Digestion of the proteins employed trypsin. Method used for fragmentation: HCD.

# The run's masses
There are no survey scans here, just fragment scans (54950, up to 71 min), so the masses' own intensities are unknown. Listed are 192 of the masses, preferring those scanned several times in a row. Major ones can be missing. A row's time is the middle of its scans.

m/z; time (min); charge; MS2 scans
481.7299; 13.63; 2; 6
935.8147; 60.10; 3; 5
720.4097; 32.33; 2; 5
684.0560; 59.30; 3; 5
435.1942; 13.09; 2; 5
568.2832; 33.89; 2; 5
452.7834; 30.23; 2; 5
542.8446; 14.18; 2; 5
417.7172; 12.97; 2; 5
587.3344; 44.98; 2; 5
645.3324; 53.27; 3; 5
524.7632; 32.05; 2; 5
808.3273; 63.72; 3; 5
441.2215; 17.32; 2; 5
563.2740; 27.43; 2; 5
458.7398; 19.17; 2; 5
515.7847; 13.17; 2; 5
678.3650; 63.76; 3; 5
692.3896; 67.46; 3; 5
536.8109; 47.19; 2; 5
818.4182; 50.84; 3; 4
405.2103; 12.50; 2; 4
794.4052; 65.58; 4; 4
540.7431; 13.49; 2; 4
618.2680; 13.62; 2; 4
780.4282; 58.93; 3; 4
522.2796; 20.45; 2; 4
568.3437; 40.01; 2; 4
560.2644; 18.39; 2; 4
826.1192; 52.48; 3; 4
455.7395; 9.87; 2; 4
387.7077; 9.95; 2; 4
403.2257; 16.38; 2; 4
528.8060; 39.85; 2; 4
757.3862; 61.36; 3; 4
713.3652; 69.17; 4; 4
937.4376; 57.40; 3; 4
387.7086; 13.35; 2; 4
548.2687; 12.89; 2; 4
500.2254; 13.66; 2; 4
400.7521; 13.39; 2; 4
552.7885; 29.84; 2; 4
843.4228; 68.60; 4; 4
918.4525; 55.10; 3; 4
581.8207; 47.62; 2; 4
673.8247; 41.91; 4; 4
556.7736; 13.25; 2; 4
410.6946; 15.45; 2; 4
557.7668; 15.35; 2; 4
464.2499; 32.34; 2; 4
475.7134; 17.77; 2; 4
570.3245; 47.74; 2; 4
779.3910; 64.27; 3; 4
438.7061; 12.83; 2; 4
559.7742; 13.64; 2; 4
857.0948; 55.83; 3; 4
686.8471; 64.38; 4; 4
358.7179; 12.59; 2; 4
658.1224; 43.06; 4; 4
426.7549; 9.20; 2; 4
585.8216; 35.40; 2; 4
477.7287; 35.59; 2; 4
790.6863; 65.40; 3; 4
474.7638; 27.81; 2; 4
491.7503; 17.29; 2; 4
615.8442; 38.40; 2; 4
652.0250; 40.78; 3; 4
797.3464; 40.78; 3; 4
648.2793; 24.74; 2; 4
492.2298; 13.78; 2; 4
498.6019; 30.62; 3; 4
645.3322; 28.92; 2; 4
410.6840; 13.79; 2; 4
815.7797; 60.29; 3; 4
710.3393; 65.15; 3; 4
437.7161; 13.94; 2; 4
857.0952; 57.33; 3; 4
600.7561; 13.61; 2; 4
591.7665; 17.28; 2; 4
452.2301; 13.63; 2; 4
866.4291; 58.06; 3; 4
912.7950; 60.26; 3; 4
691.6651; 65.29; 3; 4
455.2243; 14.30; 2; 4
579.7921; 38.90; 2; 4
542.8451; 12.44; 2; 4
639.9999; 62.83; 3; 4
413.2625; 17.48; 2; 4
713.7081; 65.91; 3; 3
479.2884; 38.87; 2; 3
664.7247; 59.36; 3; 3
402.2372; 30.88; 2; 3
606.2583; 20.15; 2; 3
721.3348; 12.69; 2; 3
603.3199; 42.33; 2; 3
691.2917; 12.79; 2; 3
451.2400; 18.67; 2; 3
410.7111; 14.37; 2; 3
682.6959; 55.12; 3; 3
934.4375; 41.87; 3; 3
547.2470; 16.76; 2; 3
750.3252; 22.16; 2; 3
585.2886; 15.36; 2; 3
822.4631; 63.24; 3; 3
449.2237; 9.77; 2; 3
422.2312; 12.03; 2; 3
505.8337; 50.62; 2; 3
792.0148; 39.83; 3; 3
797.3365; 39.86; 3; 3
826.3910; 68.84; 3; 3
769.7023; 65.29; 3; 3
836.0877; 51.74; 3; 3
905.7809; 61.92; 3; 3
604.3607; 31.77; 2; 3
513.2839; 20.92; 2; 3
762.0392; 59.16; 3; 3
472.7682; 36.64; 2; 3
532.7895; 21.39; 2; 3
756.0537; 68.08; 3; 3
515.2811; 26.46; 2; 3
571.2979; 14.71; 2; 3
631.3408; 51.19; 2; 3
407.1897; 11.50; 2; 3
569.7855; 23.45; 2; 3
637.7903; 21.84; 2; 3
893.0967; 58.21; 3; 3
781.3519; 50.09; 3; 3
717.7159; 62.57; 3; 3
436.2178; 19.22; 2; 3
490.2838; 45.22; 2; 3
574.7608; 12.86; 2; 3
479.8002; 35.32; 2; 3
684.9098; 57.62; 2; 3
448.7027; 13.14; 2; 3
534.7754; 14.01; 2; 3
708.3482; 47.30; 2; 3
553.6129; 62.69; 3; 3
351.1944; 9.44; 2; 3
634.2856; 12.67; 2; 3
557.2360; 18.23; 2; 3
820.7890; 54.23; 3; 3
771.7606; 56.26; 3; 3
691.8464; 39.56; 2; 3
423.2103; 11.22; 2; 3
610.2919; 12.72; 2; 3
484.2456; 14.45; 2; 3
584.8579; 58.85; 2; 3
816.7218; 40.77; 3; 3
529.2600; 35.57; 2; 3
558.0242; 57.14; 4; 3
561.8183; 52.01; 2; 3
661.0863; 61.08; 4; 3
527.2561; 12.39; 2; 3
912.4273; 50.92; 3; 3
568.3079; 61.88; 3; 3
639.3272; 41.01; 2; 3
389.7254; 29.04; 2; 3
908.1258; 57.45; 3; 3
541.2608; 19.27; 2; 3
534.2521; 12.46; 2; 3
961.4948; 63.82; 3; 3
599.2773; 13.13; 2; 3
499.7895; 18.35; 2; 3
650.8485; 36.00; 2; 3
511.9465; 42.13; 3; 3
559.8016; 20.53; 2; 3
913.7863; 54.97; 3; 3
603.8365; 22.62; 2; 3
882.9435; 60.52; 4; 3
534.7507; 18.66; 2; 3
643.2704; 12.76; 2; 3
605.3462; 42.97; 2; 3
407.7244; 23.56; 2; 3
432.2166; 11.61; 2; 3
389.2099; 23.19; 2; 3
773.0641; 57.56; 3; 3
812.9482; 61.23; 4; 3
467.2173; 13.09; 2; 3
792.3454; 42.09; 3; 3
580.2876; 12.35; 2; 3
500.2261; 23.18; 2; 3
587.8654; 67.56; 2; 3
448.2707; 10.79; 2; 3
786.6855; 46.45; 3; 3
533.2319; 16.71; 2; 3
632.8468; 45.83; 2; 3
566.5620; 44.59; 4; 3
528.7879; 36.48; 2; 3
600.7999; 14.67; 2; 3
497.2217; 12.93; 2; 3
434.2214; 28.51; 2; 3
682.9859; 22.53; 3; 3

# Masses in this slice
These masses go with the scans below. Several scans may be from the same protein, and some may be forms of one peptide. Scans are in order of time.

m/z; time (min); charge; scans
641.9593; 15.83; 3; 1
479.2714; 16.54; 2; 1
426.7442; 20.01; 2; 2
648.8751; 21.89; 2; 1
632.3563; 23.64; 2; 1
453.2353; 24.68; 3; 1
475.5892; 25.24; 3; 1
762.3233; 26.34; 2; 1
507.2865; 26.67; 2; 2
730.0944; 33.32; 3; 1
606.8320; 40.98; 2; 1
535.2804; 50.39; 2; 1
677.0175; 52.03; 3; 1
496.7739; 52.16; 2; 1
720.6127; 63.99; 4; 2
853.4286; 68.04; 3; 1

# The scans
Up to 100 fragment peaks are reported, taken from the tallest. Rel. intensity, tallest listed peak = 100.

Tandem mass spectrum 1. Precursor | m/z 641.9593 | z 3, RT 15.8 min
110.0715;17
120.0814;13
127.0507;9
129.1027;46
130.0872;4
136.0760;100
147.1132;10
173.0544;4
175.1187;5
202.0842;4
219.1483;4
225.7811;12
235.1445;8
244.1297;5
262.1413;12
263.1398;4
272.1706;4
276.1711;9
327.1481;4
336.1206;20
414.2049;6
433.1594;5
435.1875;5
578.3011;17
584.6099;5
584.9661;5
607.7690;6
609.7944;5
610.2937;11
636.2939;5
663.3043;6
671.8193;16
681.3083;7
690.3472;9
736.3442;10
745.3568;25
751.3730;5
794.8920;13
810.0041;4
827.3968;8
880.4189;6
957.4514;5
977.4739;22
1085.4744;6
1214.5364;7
Peptide: GDYVFKEEEHNEGKDK (0.99)
Fragment assignments:
  147.1132 y1
  262.1413 y2
  690.3472 y6
  827.3968 y7
  414.2049 y7++
  1085.4744 y9
  1214.5364 y10
  607.7690 y10++
  671.8193 y11++
  745.3568 y12++
  794.8920 y13++
  173.0544 b2
  336.1206 b3
  435.1875 b4
  129.1027 y1-H2O
  130.0872 y1-NH3
  244.1297 y2-H2O
  663.3043 y11-NH3++
  736.3442 y12-H2O++
  636.2939 prec-NH3+++
  235.1445 int YV-CO
  263.1398 int YV
  276.1711 int FK
  110.0715 immonium H
  120.0814 immonium F
  136.0760 immonium Y

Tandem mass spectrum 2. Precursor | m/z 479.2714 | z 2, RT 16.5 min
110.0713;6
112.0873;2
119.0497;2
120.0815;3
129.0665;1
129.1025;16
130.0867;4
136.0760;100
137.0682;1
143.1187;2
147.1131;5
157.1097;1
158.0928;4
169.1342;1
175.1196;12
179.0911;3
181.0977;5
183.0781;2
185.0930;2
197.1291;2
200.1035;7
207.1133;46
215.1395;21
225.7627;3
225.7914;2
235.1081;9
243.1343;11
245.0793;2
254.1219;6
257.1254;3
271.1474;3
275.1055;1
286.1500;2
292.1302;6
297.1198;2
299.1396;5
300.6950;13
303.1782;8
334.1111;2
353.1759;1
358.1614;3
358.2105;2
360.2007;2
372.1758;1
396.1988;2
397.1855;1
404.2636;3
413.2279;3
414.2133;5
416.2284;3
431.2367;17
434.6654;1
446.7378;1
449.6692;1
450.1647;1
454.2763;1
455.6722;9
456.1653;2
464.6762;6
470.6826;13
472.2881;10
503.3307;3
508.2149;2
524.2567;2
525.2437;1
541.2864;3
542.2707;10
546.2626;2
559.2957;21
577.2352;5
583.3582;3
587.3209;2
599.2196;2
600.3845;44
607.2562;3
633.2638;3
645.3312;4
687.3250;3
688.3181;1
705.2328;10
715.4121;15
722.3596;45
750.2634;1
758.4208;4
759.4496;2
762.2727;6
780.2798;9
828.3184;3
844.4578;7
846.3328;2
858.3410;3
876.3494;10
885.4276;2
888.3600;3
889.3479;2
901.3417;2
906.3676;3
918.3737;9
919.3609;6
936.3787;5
Peptide: LEDPVTRK (0.90)
Fragment assignments:
  147.1131 y1
  404.2636 y3
  503.3307 y4
  600.3845 y5
  300.6950 y5++
  715.4121 y6
  358.2105 y6++
  844.4578 y7
  243.1343 b2
  358.1614 b3
  129.1025 y1-H2O
  130.0867 y1-NH3
  583.3582 y5-NH3
  414.2133 y7-NH3++
  215.1395 a2
  454.2763 int PVTR
  112.0873 immonium R-NH3

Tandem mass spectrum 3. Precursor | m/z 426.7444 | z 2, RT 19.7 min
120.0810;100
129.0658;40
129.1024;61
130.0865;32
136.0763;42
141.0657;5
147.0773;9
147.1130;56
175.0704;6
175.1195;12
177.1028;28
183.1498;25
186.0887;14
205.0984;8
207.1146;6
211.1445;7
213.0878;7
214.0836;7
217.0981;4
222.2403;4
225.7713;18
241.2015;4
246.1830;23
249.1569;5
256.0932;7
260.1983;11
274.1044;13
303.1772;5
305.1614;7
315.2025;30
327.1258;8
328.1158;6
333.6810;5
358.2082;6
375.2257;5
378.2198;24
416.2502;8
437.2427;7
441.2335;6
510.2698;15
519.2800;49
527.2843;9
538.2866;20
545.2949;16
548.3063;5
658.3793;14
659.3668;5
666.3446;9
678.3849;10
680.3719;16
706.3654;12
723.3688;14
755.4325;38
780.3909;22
Peptide: KSVYEVK (0.30) or PLPDPSVK (0.25)
More than one peptide fits the precursor and some of the fragments.
Fragment assignments (first sequence):
  147.1130 y1
  246.1830 y2
  375.2257 y3
  538.2866 y4
  315.2025 b3
  706.3654 b6
  129.1024 y1-H2O
  130.0865 y1-NH3
  678.3849 a6
  136.0763 immonium Y
Likely also present: AGGFGSEVK, 2+, precursor 426.22. Ions: b2 129.0658, b3 186.0887, y5 519.2800, y6 666.3446, y7 723.3688, y8 780.3909

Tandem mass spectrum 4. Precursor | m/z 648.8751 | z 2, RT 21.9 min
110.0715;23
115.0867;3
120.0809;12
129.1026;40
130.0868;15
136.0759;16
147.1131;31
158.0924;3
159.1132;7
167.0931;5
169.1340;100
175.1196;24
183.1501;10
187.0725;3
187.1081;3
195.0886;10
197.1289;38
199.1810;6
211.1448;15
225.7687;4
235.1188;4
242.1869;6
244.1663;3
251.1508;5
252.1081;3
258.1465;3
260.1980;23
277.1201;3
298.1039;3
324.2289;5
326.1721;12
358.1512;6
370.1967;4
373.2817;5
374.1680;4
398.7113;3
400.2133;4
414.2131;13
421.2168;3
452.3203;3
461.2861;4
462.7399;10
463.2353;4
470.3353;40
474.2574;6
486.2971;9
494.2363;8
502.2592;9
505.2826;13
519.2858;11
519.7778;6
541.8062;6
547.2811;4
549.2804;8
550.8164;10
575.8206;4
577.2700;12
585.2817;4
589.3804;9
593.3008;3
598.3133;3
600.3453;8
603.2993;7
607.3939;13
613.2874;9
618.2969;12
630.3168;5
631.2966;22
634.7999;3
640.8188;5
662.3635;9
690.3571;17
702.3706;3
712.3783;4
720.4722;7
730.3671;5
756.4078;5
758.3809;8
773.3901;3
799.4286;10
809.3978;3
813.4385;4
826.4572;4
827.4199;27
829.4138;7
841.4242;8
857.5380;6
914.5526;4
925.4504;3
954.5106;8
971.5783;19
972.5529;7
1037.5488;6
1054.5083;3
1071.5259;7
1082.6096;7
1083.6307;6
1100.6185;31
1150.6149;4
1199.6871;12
Peptide: PVEGGHLHPLLK (0.50) or PVEGGHLHPILK (0.50)
The sequence fits with Ile and with Leu.
Fragment assignments (first sequence):
  147.1131 y1
  260.1980 y2
  373.2817 y3
  470.3353 y4
  607.3939 y5
  720.4722 y6
  857.5380 y7
  914.5526 y8
  971.5783 y9
  486.2971 y9++
  1100.6185 y10
  550.8164 y10++
  1199.6871 y11
  600.3453 y11++
  197.1289 b2
  326.1721 b3
  577.2700 b6
  690.3571 b7
  827.4199 b8
  414.2131 b8++
  462.7399 b9++
  1037.5488 b10
  519.2858 b10++
  575.8206 b11++
  129.1026 y1-H2O
  130.0868 y1-NH3
  242.1869 y2-H2O
  1082.6096 y10-H2O
  541.8062 y10-H2O++
  809.3978 b8-H2O
  169.1340 a2
  549.2804 a6
  662.3635 a7
  167.0931 int GH-CO
  183.1501 int PL-CO
  187.0725 int EG
  195.0886 int GH
  211.1448 int PL
  235.1188 int HP
  251.1508 int HL
  252.1081 int GGH
  324.2289 int PLL
  461.2861 int LHPL
  110.0715 immonium H

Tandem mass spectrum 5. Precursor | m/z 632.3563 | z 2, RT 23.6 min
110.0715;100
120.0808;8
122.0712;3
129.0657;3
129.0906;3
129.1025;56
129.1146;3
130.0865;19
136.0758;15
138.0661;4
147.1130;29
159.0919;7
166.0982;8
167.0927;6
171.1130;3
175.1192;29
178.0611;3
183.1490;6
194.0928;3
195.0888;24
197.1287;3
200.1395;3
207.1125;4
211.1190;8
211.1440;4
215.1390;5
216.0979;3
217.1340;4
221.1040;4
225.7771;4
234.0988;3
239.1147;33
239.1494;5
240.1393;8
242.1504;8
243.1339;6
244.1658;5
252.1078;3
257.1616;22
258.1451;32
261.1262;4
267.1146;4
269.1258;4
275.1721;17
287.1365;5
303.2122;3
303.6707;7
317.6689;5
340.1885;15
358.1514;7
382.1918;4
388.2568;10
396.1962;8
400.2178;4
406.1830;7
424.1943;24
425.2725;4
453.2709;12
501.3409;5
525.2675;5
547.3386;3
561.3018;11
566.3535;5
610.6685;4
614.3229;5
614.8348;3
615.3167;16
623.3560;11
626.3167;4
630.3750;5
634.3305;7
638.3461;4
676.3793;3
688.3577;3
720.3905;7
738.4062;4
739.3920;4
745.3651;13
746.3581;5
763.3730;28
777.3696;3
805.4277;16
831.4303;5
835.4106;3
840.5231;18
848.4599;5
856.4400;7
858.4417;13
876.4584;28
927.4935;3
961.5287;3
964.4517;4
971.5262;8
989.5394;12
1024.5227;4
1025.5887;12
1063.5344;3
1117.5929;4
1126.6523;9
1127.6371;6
Peptide: HTGQPIEIIQK (0.99)
Fragment assignments:
  147.1130 y1
  275.1721 y2
  388.2568 y3
  501.3409 y4
  630.3750 y5
  840.5231 y7
  1025.5887 y9
  1126.6523 y10
  239.1147 b2
  424.1943 b4
  261.1262 b5++
  634.3305 b6
  317.6689 b6++
  763.3730 b7
  382.1918 b7++
  876.4584 b8
  989.5394 b9
  1117.5929 b10
  129.1025 y1-H2O
  130.0865 y1-NH3
  257.1616 y2-H2O
  258.1451 y2-NH3
  221.1040 b2-H2O
  406.1830 b4-H2O
  745.3651 b7-H2O
  746.3581 b7-NH3
  858.4417 b8-H2O
  971.5262 b9-H2O
  211.1190 a2
  396.1962 a4
  848.4599 a8
  623.3560 prec-H2O++
  183.1490 int PI-CO
  211.1440 int PI
  215.1390 int IE-CO
  242.1504 int IQ
  243.1339 int IE
  269.1258 int TGQ-H2O
  287.1365 int TGQ
  340.1885 int PIE
  453.2709 int PIEI
  566.3535 int PIEII
  110.0715 immonium H

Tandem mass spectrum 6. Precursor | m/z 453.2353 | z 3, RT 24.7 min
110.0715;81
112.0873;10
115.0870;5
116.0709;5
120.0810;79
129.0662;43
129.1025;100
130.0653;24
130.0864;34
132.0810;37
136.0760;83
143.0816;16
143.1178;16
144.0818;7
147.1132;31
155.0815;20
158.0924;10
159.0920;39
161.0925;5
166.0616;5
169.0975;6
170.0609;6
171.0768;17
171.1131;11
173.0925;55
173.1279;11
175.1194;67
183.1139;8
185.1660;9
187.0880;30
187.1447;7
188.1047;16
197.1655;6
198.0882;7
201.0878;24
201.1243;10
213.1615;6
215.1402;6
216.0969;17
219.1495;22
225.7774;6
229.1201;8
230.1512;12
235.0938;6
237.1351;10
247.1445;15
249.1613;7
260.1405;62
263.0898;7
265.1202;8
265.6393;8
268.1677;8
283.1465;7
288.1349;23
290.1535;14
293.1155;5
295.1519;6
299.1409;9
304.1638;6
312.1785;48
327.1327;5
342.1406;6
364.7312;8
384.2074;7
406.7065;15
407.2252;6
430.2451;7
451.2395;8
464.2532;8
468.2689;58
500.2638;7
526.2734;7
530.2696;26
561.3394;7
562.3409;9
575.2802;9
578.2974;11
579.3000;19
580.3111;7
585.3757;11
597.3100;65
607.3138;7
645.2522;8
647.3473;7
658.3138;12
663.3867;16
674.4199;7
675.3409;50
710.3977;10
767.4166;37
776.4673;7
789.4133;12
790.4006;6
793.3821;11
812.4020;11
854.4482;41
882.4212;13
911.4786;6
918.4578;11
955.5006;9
Peptide: AEVFVHPNGPYK (0.99)
Fragment assignments:
  147.1132 y1
  407.2252 y3
  464.2532 y4
  578.2974 y5
  675.3409 y6
  812.4020 y7
  406.7065 y7++
  911.4786 y8
  579.3000 y10++
  201.0878 b2
  129.1025 y1-H2O
  130.0864 y1-NH3
  658.3138 y6-NH3
  173.0925 a2
  110.0715 immonium H
  120.0810 immonium F
  136.0760 immonium Y
Likely also present: TWNTSGIEGVHR, 3+, precursor 452.89. Ions: y1 175.1194, b2 288.1349, y2 312.1785, y4 468.2689, y5 597.3100, y6 710.3977, y7 767.4166, y8 854.4482, y9 955.5006

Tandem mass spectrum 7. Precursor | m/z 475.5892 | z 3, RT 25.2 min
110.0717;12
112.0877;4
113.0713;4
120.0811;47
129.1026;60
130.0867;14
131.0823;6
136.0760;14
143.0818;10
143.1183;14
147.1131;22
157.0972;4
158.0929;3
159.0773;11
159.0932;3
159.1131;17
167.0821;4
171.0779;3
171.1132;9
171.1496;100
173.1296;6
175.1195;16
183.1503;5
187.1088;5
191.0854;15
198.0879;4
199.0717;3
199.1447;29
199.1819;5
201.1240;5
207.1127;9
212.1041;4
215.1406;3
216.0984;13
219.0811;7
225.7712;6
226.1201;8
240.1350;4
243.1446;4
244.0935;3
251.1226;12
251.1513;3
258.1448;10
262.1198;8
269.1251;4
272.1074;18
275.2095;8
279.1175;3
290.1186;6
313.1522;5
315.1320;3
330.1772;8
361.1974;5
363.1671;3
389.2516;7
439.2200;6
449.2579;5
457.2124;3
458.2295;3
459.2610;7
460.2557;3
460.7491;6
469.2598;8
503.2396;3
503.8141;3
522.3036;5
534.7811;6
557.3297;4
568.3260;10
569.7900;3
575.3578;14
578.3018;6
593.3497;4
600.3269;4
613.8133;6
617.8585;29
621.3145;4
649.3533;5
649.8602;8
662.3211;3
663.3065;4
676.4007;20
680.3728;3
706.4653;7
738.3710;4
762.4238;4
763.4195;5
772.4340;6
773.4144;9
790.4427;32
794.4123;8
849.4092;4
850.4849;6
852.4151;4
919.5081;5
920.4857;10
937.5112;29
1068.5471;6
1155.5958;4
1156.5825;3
Peptide: VVASMFNTVSNKK (0.99)
Fragment assignments:
  147.1131 y1
  275.2095 y2
  389.2516 y3
  575.3578 y5
  676.4007 y6
  790.4427 y7
  937.5112 y8
  469.2598 y8++
  1068.5471 y9
  534.7811 y9++
  1155.5958 y10
  578.3018 y10++
  613.8133 y11++
  199.1447 b2
  129.1026 y1-H2O
  130.0867 y1-NH3
  459.2610 y4-NH3
  772.4340 y7-H2O
  773.4144 y7-NH3
  919.5081 y8-H2O
  920.4857 y8-NH3
  460.2557 y8-H2O++
  460.7491 y8-NH3++
  171.1496 a2
  131.0823 int AS-CO
  143.1183 int VA-CO
  159.0773 int AS
  159.1131 int VS-CO
  171.1132 int VA
  173.1296 int TV-CO
  187.1088 int VS
  191.0854 int SM-CO
  198.0879 int NT-H2O
  201.1240 int TV
  216.0984 int NT
  219.0811 int SM
  240.1350 int VAS-H2O
  243.1446 int NK
  251.1226 int MF-CO
  258.1448 int VAS
  262.1198 int FN
  272.1074 int ASM-H2O
  279.1175 int MF
  290.1186 int ASM
  330.1772 int SNK
  363.1671 int FNT
  120.0811 immonium F

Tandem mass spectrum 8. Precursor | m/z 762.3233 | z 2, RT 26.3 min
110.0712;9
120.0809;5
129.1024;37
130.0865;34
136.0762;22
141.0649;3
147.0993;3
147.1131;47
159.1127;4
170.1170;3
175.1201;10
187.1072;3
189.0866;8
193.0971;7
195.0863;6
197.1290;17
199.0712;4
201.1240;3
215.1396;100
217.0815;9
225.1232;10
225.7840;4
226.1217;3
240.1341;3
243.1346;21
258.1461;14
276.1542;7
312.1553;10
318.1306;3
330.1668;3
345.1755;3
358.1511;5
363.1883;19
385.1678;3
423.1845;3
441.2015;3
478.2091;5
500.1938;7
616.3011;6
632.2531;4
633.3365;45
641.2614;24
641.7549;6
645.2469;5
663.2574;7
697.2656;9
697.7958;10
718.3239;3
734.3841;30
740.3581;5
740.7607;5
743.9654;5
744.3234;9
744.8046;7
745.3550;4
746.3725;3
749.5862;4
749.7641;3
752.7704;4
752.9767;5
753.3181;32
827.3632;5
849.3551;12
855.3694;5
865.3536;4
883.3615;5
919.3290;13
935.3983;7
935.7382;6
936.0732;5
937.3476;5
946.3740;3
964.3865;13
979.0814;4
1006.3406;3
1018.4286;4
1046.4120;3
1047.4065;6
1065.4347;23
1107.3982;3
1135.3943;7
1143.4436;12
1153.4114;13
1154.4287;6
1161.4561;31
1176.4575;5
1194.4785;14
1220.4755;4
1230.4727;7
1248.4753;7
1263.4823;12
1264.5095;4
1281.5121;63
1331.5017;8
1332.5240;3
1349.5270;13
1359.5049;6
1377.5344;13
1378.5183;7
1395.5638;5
Peptide: ELSETDSVYDSEK with a sodium ion in place of a proton (+21.982 Da) (unlocalised) (0.90)
Fragment assignments:
  147.1131 y1
  276.1542 y2
  363.1883 y3
  478.2091 y4
  964.3865 y8
  1065.4347 y9
  1194.4785 y10
  1281.5121 y11
  641.2614 y11++
  697.7958 y12++
  243.1346 b2
  330.1668 b3
  697.2656 b6
  883.3615 b8
  1161.4561 b10
  1248.4753 b11
  1377.5344 b12
  129.1024 y1-H2O
  130.0865 y1-NH3
  258.1461 y2-H2O
  345.1755 y3-H2O
  946.3740 y8-H2O
  1176.4575 y10-H2O
  1263.4823 y11-H2O
  632.2531 y11-H2O++
  225.1232 b2-H2O
  312.1553 b3-H2O
  441.2015 b4-H2O
  865.3536 b8-H2O
  1143.4436 b10-H2O
  1230.4727 b11-H2O
  1359.5049 b12-H2O
  215.1396 a2
  855.3694 a8
  753.3181 prec-H2O++
  159.1127 int SV-CO
  187.1072 int SV
  189.0866 int SE-CO
  199.0712 int SE-H2O
  201.1240 int LS
  217.0815 int SE
  318.1306 int SET
  136.0762 immonium Y

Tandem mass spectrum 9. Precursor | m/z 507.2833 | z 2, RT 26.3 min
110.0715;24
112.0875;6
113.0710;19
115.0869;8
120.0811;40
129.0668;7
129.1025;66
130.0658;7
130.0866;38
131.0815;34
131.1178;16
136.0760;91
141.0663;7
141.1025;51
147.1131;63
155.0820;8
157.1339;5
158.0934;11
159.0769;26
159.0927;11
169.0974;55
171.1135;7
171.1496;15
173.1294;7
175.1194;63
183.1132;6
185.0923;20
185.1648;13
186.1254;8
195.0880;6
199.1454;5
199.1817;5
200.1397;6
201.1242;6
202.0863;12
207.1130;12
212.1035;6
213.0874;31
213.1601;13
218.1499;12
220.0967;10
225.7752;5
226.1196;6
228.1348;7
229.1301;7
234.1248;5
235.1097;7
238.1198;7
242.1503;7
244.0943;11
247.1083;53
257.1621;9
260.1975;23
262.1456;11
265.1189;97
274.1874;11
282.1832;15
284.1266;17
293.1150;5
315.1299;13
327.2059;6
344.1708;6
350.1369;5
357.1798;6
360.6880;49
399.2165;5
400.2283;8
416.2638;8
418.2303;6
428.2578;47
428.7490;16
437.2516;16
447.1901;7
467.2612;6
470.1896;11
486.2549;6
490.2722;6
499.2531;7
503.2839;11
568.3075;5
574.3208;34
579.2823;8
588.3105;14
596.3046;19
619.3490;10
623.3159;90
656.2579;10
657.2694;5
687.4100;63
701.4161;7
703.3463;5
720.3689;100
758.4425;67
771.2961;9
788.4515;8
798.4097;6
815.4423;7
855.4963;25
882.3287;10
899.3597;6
Peptide: GTPALANEIK (0.99)
Fragment assignments:
  147.1131 y1
  260.1975 y2
  503.2839 y4
  574.3208 y5
  687.4100 y6
  758.4425 y7
  855.4963 y8
  159.0769 b2
  129.1025 y1-H2O
  130.0866 y1-NH3
  486.2549 y4-NH3
  141.0663 b2-H2O
  238.1198 b3-H2O
  131.0815 a2
  228.1348 a3
  282.1832 int PAL
  315.1299 int ANE
  357.1798 int NEI
  467.2612 int PALAN
  596.3046 int PALANE

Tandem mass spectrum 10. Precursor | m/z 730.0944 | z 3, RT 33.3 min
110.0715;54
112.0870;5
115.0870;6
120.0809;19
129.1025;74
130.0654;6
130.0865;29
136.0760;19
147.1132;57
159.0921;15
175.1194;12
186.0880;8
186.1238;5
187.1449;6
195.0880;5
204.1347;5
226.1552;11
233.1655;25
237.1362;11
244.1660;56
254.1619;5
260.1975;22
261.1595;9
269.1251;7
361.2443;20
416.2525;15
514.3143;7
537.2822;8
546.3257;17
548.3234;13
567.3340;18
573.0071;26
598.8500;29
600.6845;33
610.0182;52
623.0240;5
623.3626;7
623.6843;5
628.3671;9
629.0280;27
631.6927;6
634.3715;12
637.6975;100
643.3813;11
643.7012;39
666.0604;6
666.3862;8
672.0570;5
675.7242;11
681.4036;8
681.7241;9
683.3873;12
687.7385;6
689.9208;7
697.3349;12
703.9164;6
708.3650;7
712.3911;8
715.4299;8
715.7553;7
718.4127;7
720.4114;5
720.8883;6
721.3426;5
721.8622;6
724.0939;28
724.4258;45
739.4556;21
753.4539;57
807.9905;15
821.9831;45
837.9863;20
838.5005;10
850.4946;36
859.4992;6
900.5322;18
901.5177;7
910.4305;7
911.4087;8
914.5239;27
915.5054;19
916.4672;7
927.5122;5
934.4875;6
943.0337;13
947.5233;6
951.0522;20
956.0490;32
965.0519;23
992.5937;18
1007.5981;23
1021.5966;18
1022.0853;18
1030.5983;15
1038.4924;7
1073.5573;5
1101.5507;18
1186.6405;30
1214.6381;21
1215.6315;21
Peptide: IFPRPTAGSLRPIVHGQTLK (0.99)
Fragment assignments:
  147.1132 y1
  260.1975 y2
  361.2443 y3
  546.3257 y5
  683.3873 y6
  992.5937 y9
  837.9863 y16++
  643.3813 y18+++
  261.1595 b2
  514.3143 b4
  927.5122 b9
  598.8500 b11++
  703.9164 b13++
  753.4539 b14++
  821.9831 b15++
  850.4946 b16++
  914.5239 b17++
  965.0519 b18++
  1021.5966 b19++
  129.1025 y1-H2O
  130.0865 y1-NH3
  956.0490 b18-H2O++
  233.1655 a2
  724.0939 prec-H2O+++
  724.4258 prec-NH3+++
  110.0715 immonium H
  112.0870 immonium R-NH3
  120.0809 immonium F

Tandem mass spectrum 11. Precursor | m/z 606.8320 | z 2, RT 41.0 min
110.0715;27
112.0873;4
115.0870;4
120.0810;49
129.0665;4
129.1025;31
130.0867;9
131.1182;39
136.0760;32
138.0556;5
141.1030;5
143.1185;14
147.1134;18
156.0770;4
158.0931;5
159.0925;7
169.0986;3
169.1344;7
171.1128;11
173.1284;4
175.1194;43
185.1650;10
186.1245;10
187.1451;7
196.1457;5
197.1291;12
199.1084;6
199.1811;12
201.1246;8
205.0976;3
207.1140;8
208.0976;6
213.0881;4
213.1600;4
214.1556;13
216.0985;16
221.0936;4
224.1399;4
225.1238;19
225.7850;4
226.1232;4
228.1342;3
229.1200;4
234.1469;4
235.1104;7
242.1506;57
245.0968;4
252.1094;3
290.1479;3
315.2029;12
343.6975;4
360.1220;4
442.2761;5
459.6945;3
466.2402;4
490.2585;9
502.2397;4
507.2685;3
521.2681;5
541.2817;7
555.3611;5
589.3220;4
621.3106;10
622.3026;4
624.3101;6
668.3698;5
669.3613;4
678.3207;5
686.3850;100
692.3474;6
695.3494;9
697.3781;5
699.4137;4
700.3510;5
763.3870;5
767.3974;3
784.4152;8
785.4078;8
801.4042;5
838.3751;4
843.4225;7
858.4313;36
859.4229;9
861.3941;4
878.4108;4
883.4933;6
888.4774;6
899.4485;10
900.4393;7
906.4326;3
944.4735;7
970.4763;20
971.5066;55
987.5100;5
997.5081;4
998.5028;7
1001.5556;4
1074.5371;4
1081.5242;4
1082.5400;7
Peptide: IQIGDPVSIDR (0.99)
Fragment assignments:
  175.1194 y1
  290.1479 y2
  490.2585 y4
  589.3220 y5
  686.3850 y6
  343.6975 y6++
  801.4042 y7
  858.4313 y8
  971.5066 y9
  242.1506 b2
  158.0931 y1-NH3
  668.3698 y6-H2O
  669.3613 y6-NH3
  1082.5400 y10-NH3
  541.2817 y10-H2O++
  224.1399 b2-H2O
  225.1238 b2-NH3
  214.1556 a2
  112.0873 immonium R-NH3

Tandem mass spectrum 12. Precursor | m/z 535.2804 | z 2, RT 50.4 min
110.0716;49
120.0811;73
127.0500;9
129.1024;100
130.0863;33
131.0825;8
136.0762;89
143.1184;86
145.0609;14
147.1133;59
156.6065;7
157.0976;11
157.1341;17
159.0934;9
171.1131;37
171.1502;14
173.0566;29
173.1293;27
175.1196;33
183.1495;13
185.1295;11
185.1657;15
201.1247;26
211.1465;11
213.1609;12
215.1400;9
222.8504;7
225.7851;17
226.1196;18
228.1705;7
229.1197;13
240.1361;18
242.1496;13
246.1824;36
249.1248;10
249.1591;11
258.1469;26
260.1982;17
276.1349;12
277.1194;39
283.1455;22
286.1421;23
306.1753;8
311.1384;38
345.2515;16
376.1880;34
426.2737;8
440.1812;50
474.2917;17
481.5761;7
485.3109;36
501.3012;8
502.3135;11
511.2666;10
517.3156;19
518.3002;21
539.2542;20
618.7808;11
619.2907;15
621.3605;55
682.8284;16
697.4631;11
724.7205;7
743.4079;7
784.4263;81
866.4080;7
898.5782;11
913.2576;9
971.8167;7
Peptide: DGLYFEVVK (0.85) or DGLYFDVIK (0.15)
More than one peptide fits the precursor and some of the fragments.
Fragment assignments (first sequence):
  147.1133 y1
  246.1824 y2
  345.2515 y3
  474.2917 y4
  621.3605 y5
  784.4263 y6
  173.0566 b2
  286.1421 b3
  129.1024 y1-H2O
  130.0863 y1-NH3
  228.1705 y2-H2O
  145.0609 a2
  258.1469 a3
  376.1880 int FEV
  440.1812 int YFE
  539.2542 int YFEV
  120.0811 immonium F
  136.0762 immonium Y

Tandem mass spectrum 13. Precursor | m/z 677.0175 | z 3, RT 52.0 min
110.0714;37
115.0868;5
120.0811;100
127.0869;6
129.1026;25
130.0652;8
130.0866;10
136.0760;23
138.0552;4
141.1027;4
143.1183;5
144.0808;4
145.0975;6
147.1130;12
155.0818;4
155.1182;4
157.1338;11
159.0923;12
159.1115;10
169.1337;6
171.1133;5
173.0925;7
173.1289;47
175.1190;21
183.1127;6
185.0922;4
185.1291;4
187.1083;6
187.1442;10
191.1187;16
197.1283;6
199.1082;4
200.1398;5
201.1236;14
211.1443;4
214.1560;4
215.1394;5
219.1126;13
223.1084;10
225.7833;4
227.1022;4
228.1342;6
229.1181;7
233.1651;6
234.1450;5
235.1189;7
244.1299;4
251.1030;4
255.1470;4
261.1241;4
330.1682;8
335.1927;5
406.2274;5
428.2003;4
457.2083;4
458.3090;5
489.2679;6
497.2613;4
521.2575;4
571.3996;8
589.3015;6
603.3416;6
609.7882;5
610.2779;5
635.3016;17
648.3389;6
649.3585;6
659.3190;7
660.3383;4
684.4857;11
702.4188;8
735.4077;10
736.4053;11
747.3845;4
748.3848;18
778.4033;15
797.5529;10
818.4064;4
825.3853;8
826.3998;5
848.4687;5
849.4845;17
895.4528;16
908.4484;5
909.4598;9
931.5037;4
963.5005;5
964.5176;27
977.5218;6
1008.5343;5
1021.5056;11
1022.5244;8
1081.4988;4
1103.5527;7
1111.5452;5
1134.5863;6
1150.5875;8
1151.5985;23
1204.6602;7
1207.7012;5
Peptide: FAVDPHGTPVLFLNDATSK (0.99)
Fragment assignments:
  147.1130 y1
  234.1450 y2
  335.1927 y3
  406.2274 y4
  521.2575 y5
  635.3016 y6
  748.3848 y7
  895.4528 y8
  1008.5343 y9
  1204.6602 y11
  219.1126 b2
  825.3853 b8
  1021.5056 b10
  1134.5863 b11
  129.1026 y1-H2O
  130.0866 y1-NH3
  159.0923 y3-H2O++
  191.1187 a2
  110.0714 immonium H
  120.0811 immonium F
Likely also present: TAAM(+15.99)DFVSELVR, 2+, precursor 677.84. Ions: b2 173.0925, y1 175.1190, b3 244.1299, y6 702.4188, y7 849.4845, y9 1111.5452

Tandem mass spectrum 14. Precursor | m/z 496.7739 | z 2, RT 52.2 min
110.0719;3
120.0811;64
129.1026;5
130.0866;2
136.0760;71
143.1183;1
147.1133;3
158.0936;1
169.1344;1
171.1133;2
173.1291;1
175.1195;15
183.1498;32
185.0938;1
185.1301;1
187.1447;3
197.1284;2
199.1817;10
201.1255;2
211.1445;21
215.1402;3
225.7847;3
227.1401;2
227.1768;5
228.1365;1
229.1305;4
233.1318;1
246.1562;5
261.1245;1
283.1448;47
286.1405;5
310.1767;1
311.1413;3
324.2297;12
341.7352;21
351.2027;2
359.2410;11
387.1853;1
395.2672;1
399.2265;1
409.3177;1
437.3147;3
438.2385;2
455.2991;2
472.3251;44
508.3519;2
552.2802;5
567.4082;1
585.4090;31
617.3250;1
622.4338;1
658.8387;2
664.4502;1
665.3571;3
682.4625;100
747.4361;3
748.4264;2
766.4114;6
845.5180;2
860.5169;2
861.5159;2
Peptide: (+42.01)-AITLNSGFK (0.99)
Fragment assignments:
  147.1133 y1
  351.2027 y3
  438.2385 y4
  552.2802 y5
  665.3571 y6
  766.4114 y7
  227.1401 b2
  129.1026 y1-H2O
  130.0866 y1-NH3
  310.1767 b3-H2O
  120.0811 immonium F

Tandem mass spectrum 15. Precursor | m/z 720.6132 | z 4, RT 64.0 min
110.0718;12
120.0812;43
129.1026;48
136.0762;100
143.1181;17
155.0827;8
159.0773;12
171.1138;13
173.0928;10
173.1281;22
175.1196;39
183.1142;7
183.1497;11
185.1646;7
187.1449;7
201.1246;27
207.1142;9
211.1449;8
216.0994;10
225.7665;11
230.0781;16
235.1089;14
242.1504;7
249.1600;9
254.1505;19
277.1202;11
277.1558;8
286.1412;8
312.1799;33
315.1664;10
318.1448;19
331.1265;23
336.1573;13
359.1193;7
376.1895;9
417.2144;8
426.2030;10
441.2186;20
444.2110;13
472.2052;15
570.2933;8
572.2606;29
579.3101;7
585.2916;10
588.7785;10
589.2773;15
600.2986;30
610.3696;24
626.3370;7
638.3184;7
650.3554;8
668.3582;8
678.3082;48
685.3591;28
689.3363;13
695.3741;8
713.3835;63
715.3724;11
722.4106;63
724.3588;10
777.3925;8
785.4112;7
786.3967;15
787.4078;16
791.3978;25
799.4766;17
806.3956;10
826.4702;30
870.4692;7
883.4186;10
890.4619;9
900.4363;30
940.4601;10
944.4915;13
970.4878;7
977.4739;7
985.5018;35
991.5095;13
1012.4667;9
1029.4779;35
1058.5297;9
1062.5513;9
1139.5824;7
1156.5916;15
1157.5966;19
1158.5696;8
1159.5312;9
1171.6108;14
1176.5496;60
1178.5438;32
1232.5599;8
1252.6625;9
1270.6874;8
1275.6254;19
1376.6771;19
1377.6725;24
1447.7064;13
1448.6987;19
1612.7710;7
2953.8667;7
Peptide: KIGEGDLLTGGDLYATVFENTLMEHR (0.99)
Fragment assignments:
  175.1196 y1
  312.1799 y2
  441.2186 y3
  572.2606 y4
  786.3967 y6
  900.4363 y7
  1029.4779 y8
  1176.5496 y9
  588.7785 y9++
  1275.6254 y10
  638.3184 y10++
  1376.6771 y11
  1447.7064 y12
  724.3588 y12++
  600.2986 b6
  713.3835 b7
  826.4702 b8
  1156.5916 b12
  883.4186 y7-NH3
  1012.4667 y8-NH3
  1159.5312 y9-NH3
  695.3741 b7-H2O
  570.2933 b12-NH3++
  1252.6625 b13-NH3
  626.3370 b13-H2O++
  143.1181 int IG-CO
  155.0827 int AT-H2O
  159.0773 int TG
  171.1138 int IG
  173.0928 int AT
  173.1281 int TV-CO
  183.1142 int TV-H2O
  201.1246 int TV
  207.1142 int YA-CO
  216.0994 int NT
  230.0781 int GGD
  235.1089 int YA
  249.1600 int LY-CO
  277.1202 int FE
  277.1558 int LY
  286.1412 int GDL
  318.1448 int YAT-H2O
  331.1265 int TGGD
  336.1573 int YAT
  359.1193 int GEGD
  376.1895 int VFE
  110.0718 immonium H
  120.0812 immonium F
  136.0762 immonium Y
  1157.5966 b12 iso1
  1377.6725 y11 iso1
  1448.6987 y12 iso1

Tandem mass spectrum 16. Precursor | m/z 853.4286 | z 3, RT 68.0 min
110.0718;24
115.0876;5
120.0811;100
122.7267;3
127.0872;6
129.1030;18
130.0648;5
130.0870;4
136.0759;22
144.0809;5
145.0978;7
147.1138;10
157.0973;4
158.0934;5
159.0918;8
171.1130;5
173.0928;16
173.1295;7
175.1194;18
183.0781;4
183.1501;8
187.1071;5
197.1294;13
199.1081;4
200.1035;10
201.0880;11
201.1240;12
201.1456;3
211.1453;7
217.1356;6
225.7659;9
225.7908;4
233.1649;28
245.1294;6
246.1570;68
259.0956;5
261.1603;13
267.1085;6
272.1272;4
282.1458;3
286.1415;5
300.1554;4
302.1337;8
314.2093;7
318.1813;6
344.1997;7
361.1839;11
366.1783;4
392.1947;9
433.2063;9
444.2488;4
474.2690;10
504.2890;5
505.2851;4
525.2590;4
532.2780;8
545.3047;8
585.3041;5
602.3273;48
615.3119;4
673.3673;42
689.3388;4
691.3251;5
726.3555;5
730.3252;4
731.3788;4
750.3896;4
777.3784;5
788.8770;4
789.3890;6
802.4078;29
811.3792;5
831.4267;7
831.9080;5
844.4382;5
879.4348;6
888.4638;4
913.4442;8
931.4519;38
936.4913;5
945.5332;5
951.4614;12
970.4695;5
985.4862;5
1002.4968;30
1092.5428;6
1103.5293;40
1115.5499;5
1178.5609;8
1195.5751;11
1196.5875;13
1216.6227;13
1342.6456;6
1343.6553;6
Peptide: FIGDVFANSPFFITAEEAGALDAR (0.90)
Fragment assignments:
  175.1194 y1
  246.1570 y2
  361.1839 y3
  474.2690 y4
  545.3047 y5
  602.3273 y6
  673.3673 y7
  802.4078 y8
  931.4519 y9
  1002.4968 y10
  1103.5293 y11
  1216.6227 y12
  261.1603 b2
  318.1813 b3
  433.2063 b4
  532.2780 b5
  750.3896 b7
  951.4614 b9
  1195.5751 b11
  1342.6456 b12
  158.0934 y1-NH3
  585.3041 y6-NH3
  913.4442 y9-H2O
  1178.5609 b11-NH3
  233.1649 a2
  145.0978 int TA-CO
  171.1130 int IG
  173.0928 int TA
  183.0781 int AE-H2O
  200.1035 int AGA
  201.0880 int AE
  217.1356 int PF-CO
  245.1294 int PF
  259.0956 int EE
  272.1272 int GDV
  286.1415 int IGD
  300.1554 int ALD
  302.1337 int TAE
  392.1947 int PFF
  505.2851 int PFFI
  120.0811 immonium F
  1196.5875 b11 iso1
  1343.6553 b12 iso1

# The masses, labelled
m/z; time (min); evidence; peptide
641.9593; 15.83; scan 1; GDYVFKEEEHNEGKDK
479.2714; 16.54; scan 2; LEDPVTRK
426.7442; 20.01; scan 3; KSVYEVK (only a guess)
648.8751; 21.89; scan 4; PVEGGHLHPLLK (I or L uncertain)
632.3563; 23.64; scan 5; HTGQPIEIIQK
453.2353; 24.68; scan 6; AEVFVHPNGPYK
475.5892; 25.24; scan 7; VVASMFNTVSNKK
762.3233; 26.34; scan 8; ELSETDSVYDSEK and a sodium ion in place of a proton (+21.982 Da), position not fixed by the fragments
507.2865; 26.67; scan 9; GTPALANEIK
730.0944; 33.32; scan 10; IFPRPTAGSLRPIVHGQTLK
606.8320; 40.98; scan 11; IQIGDPVSIDR
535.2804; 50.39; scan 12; DGLYFEVVK
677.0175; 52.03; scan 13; FAVDPHGTPVLFLNDATSK
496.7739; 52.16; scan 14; (+42.01)-AITLNSGFK
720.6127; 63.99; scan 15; KIGEGDLLTGGDLYATVFENTLMEHR
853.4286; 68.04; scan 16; FIGDVFANSPFFITAEEAGALDAR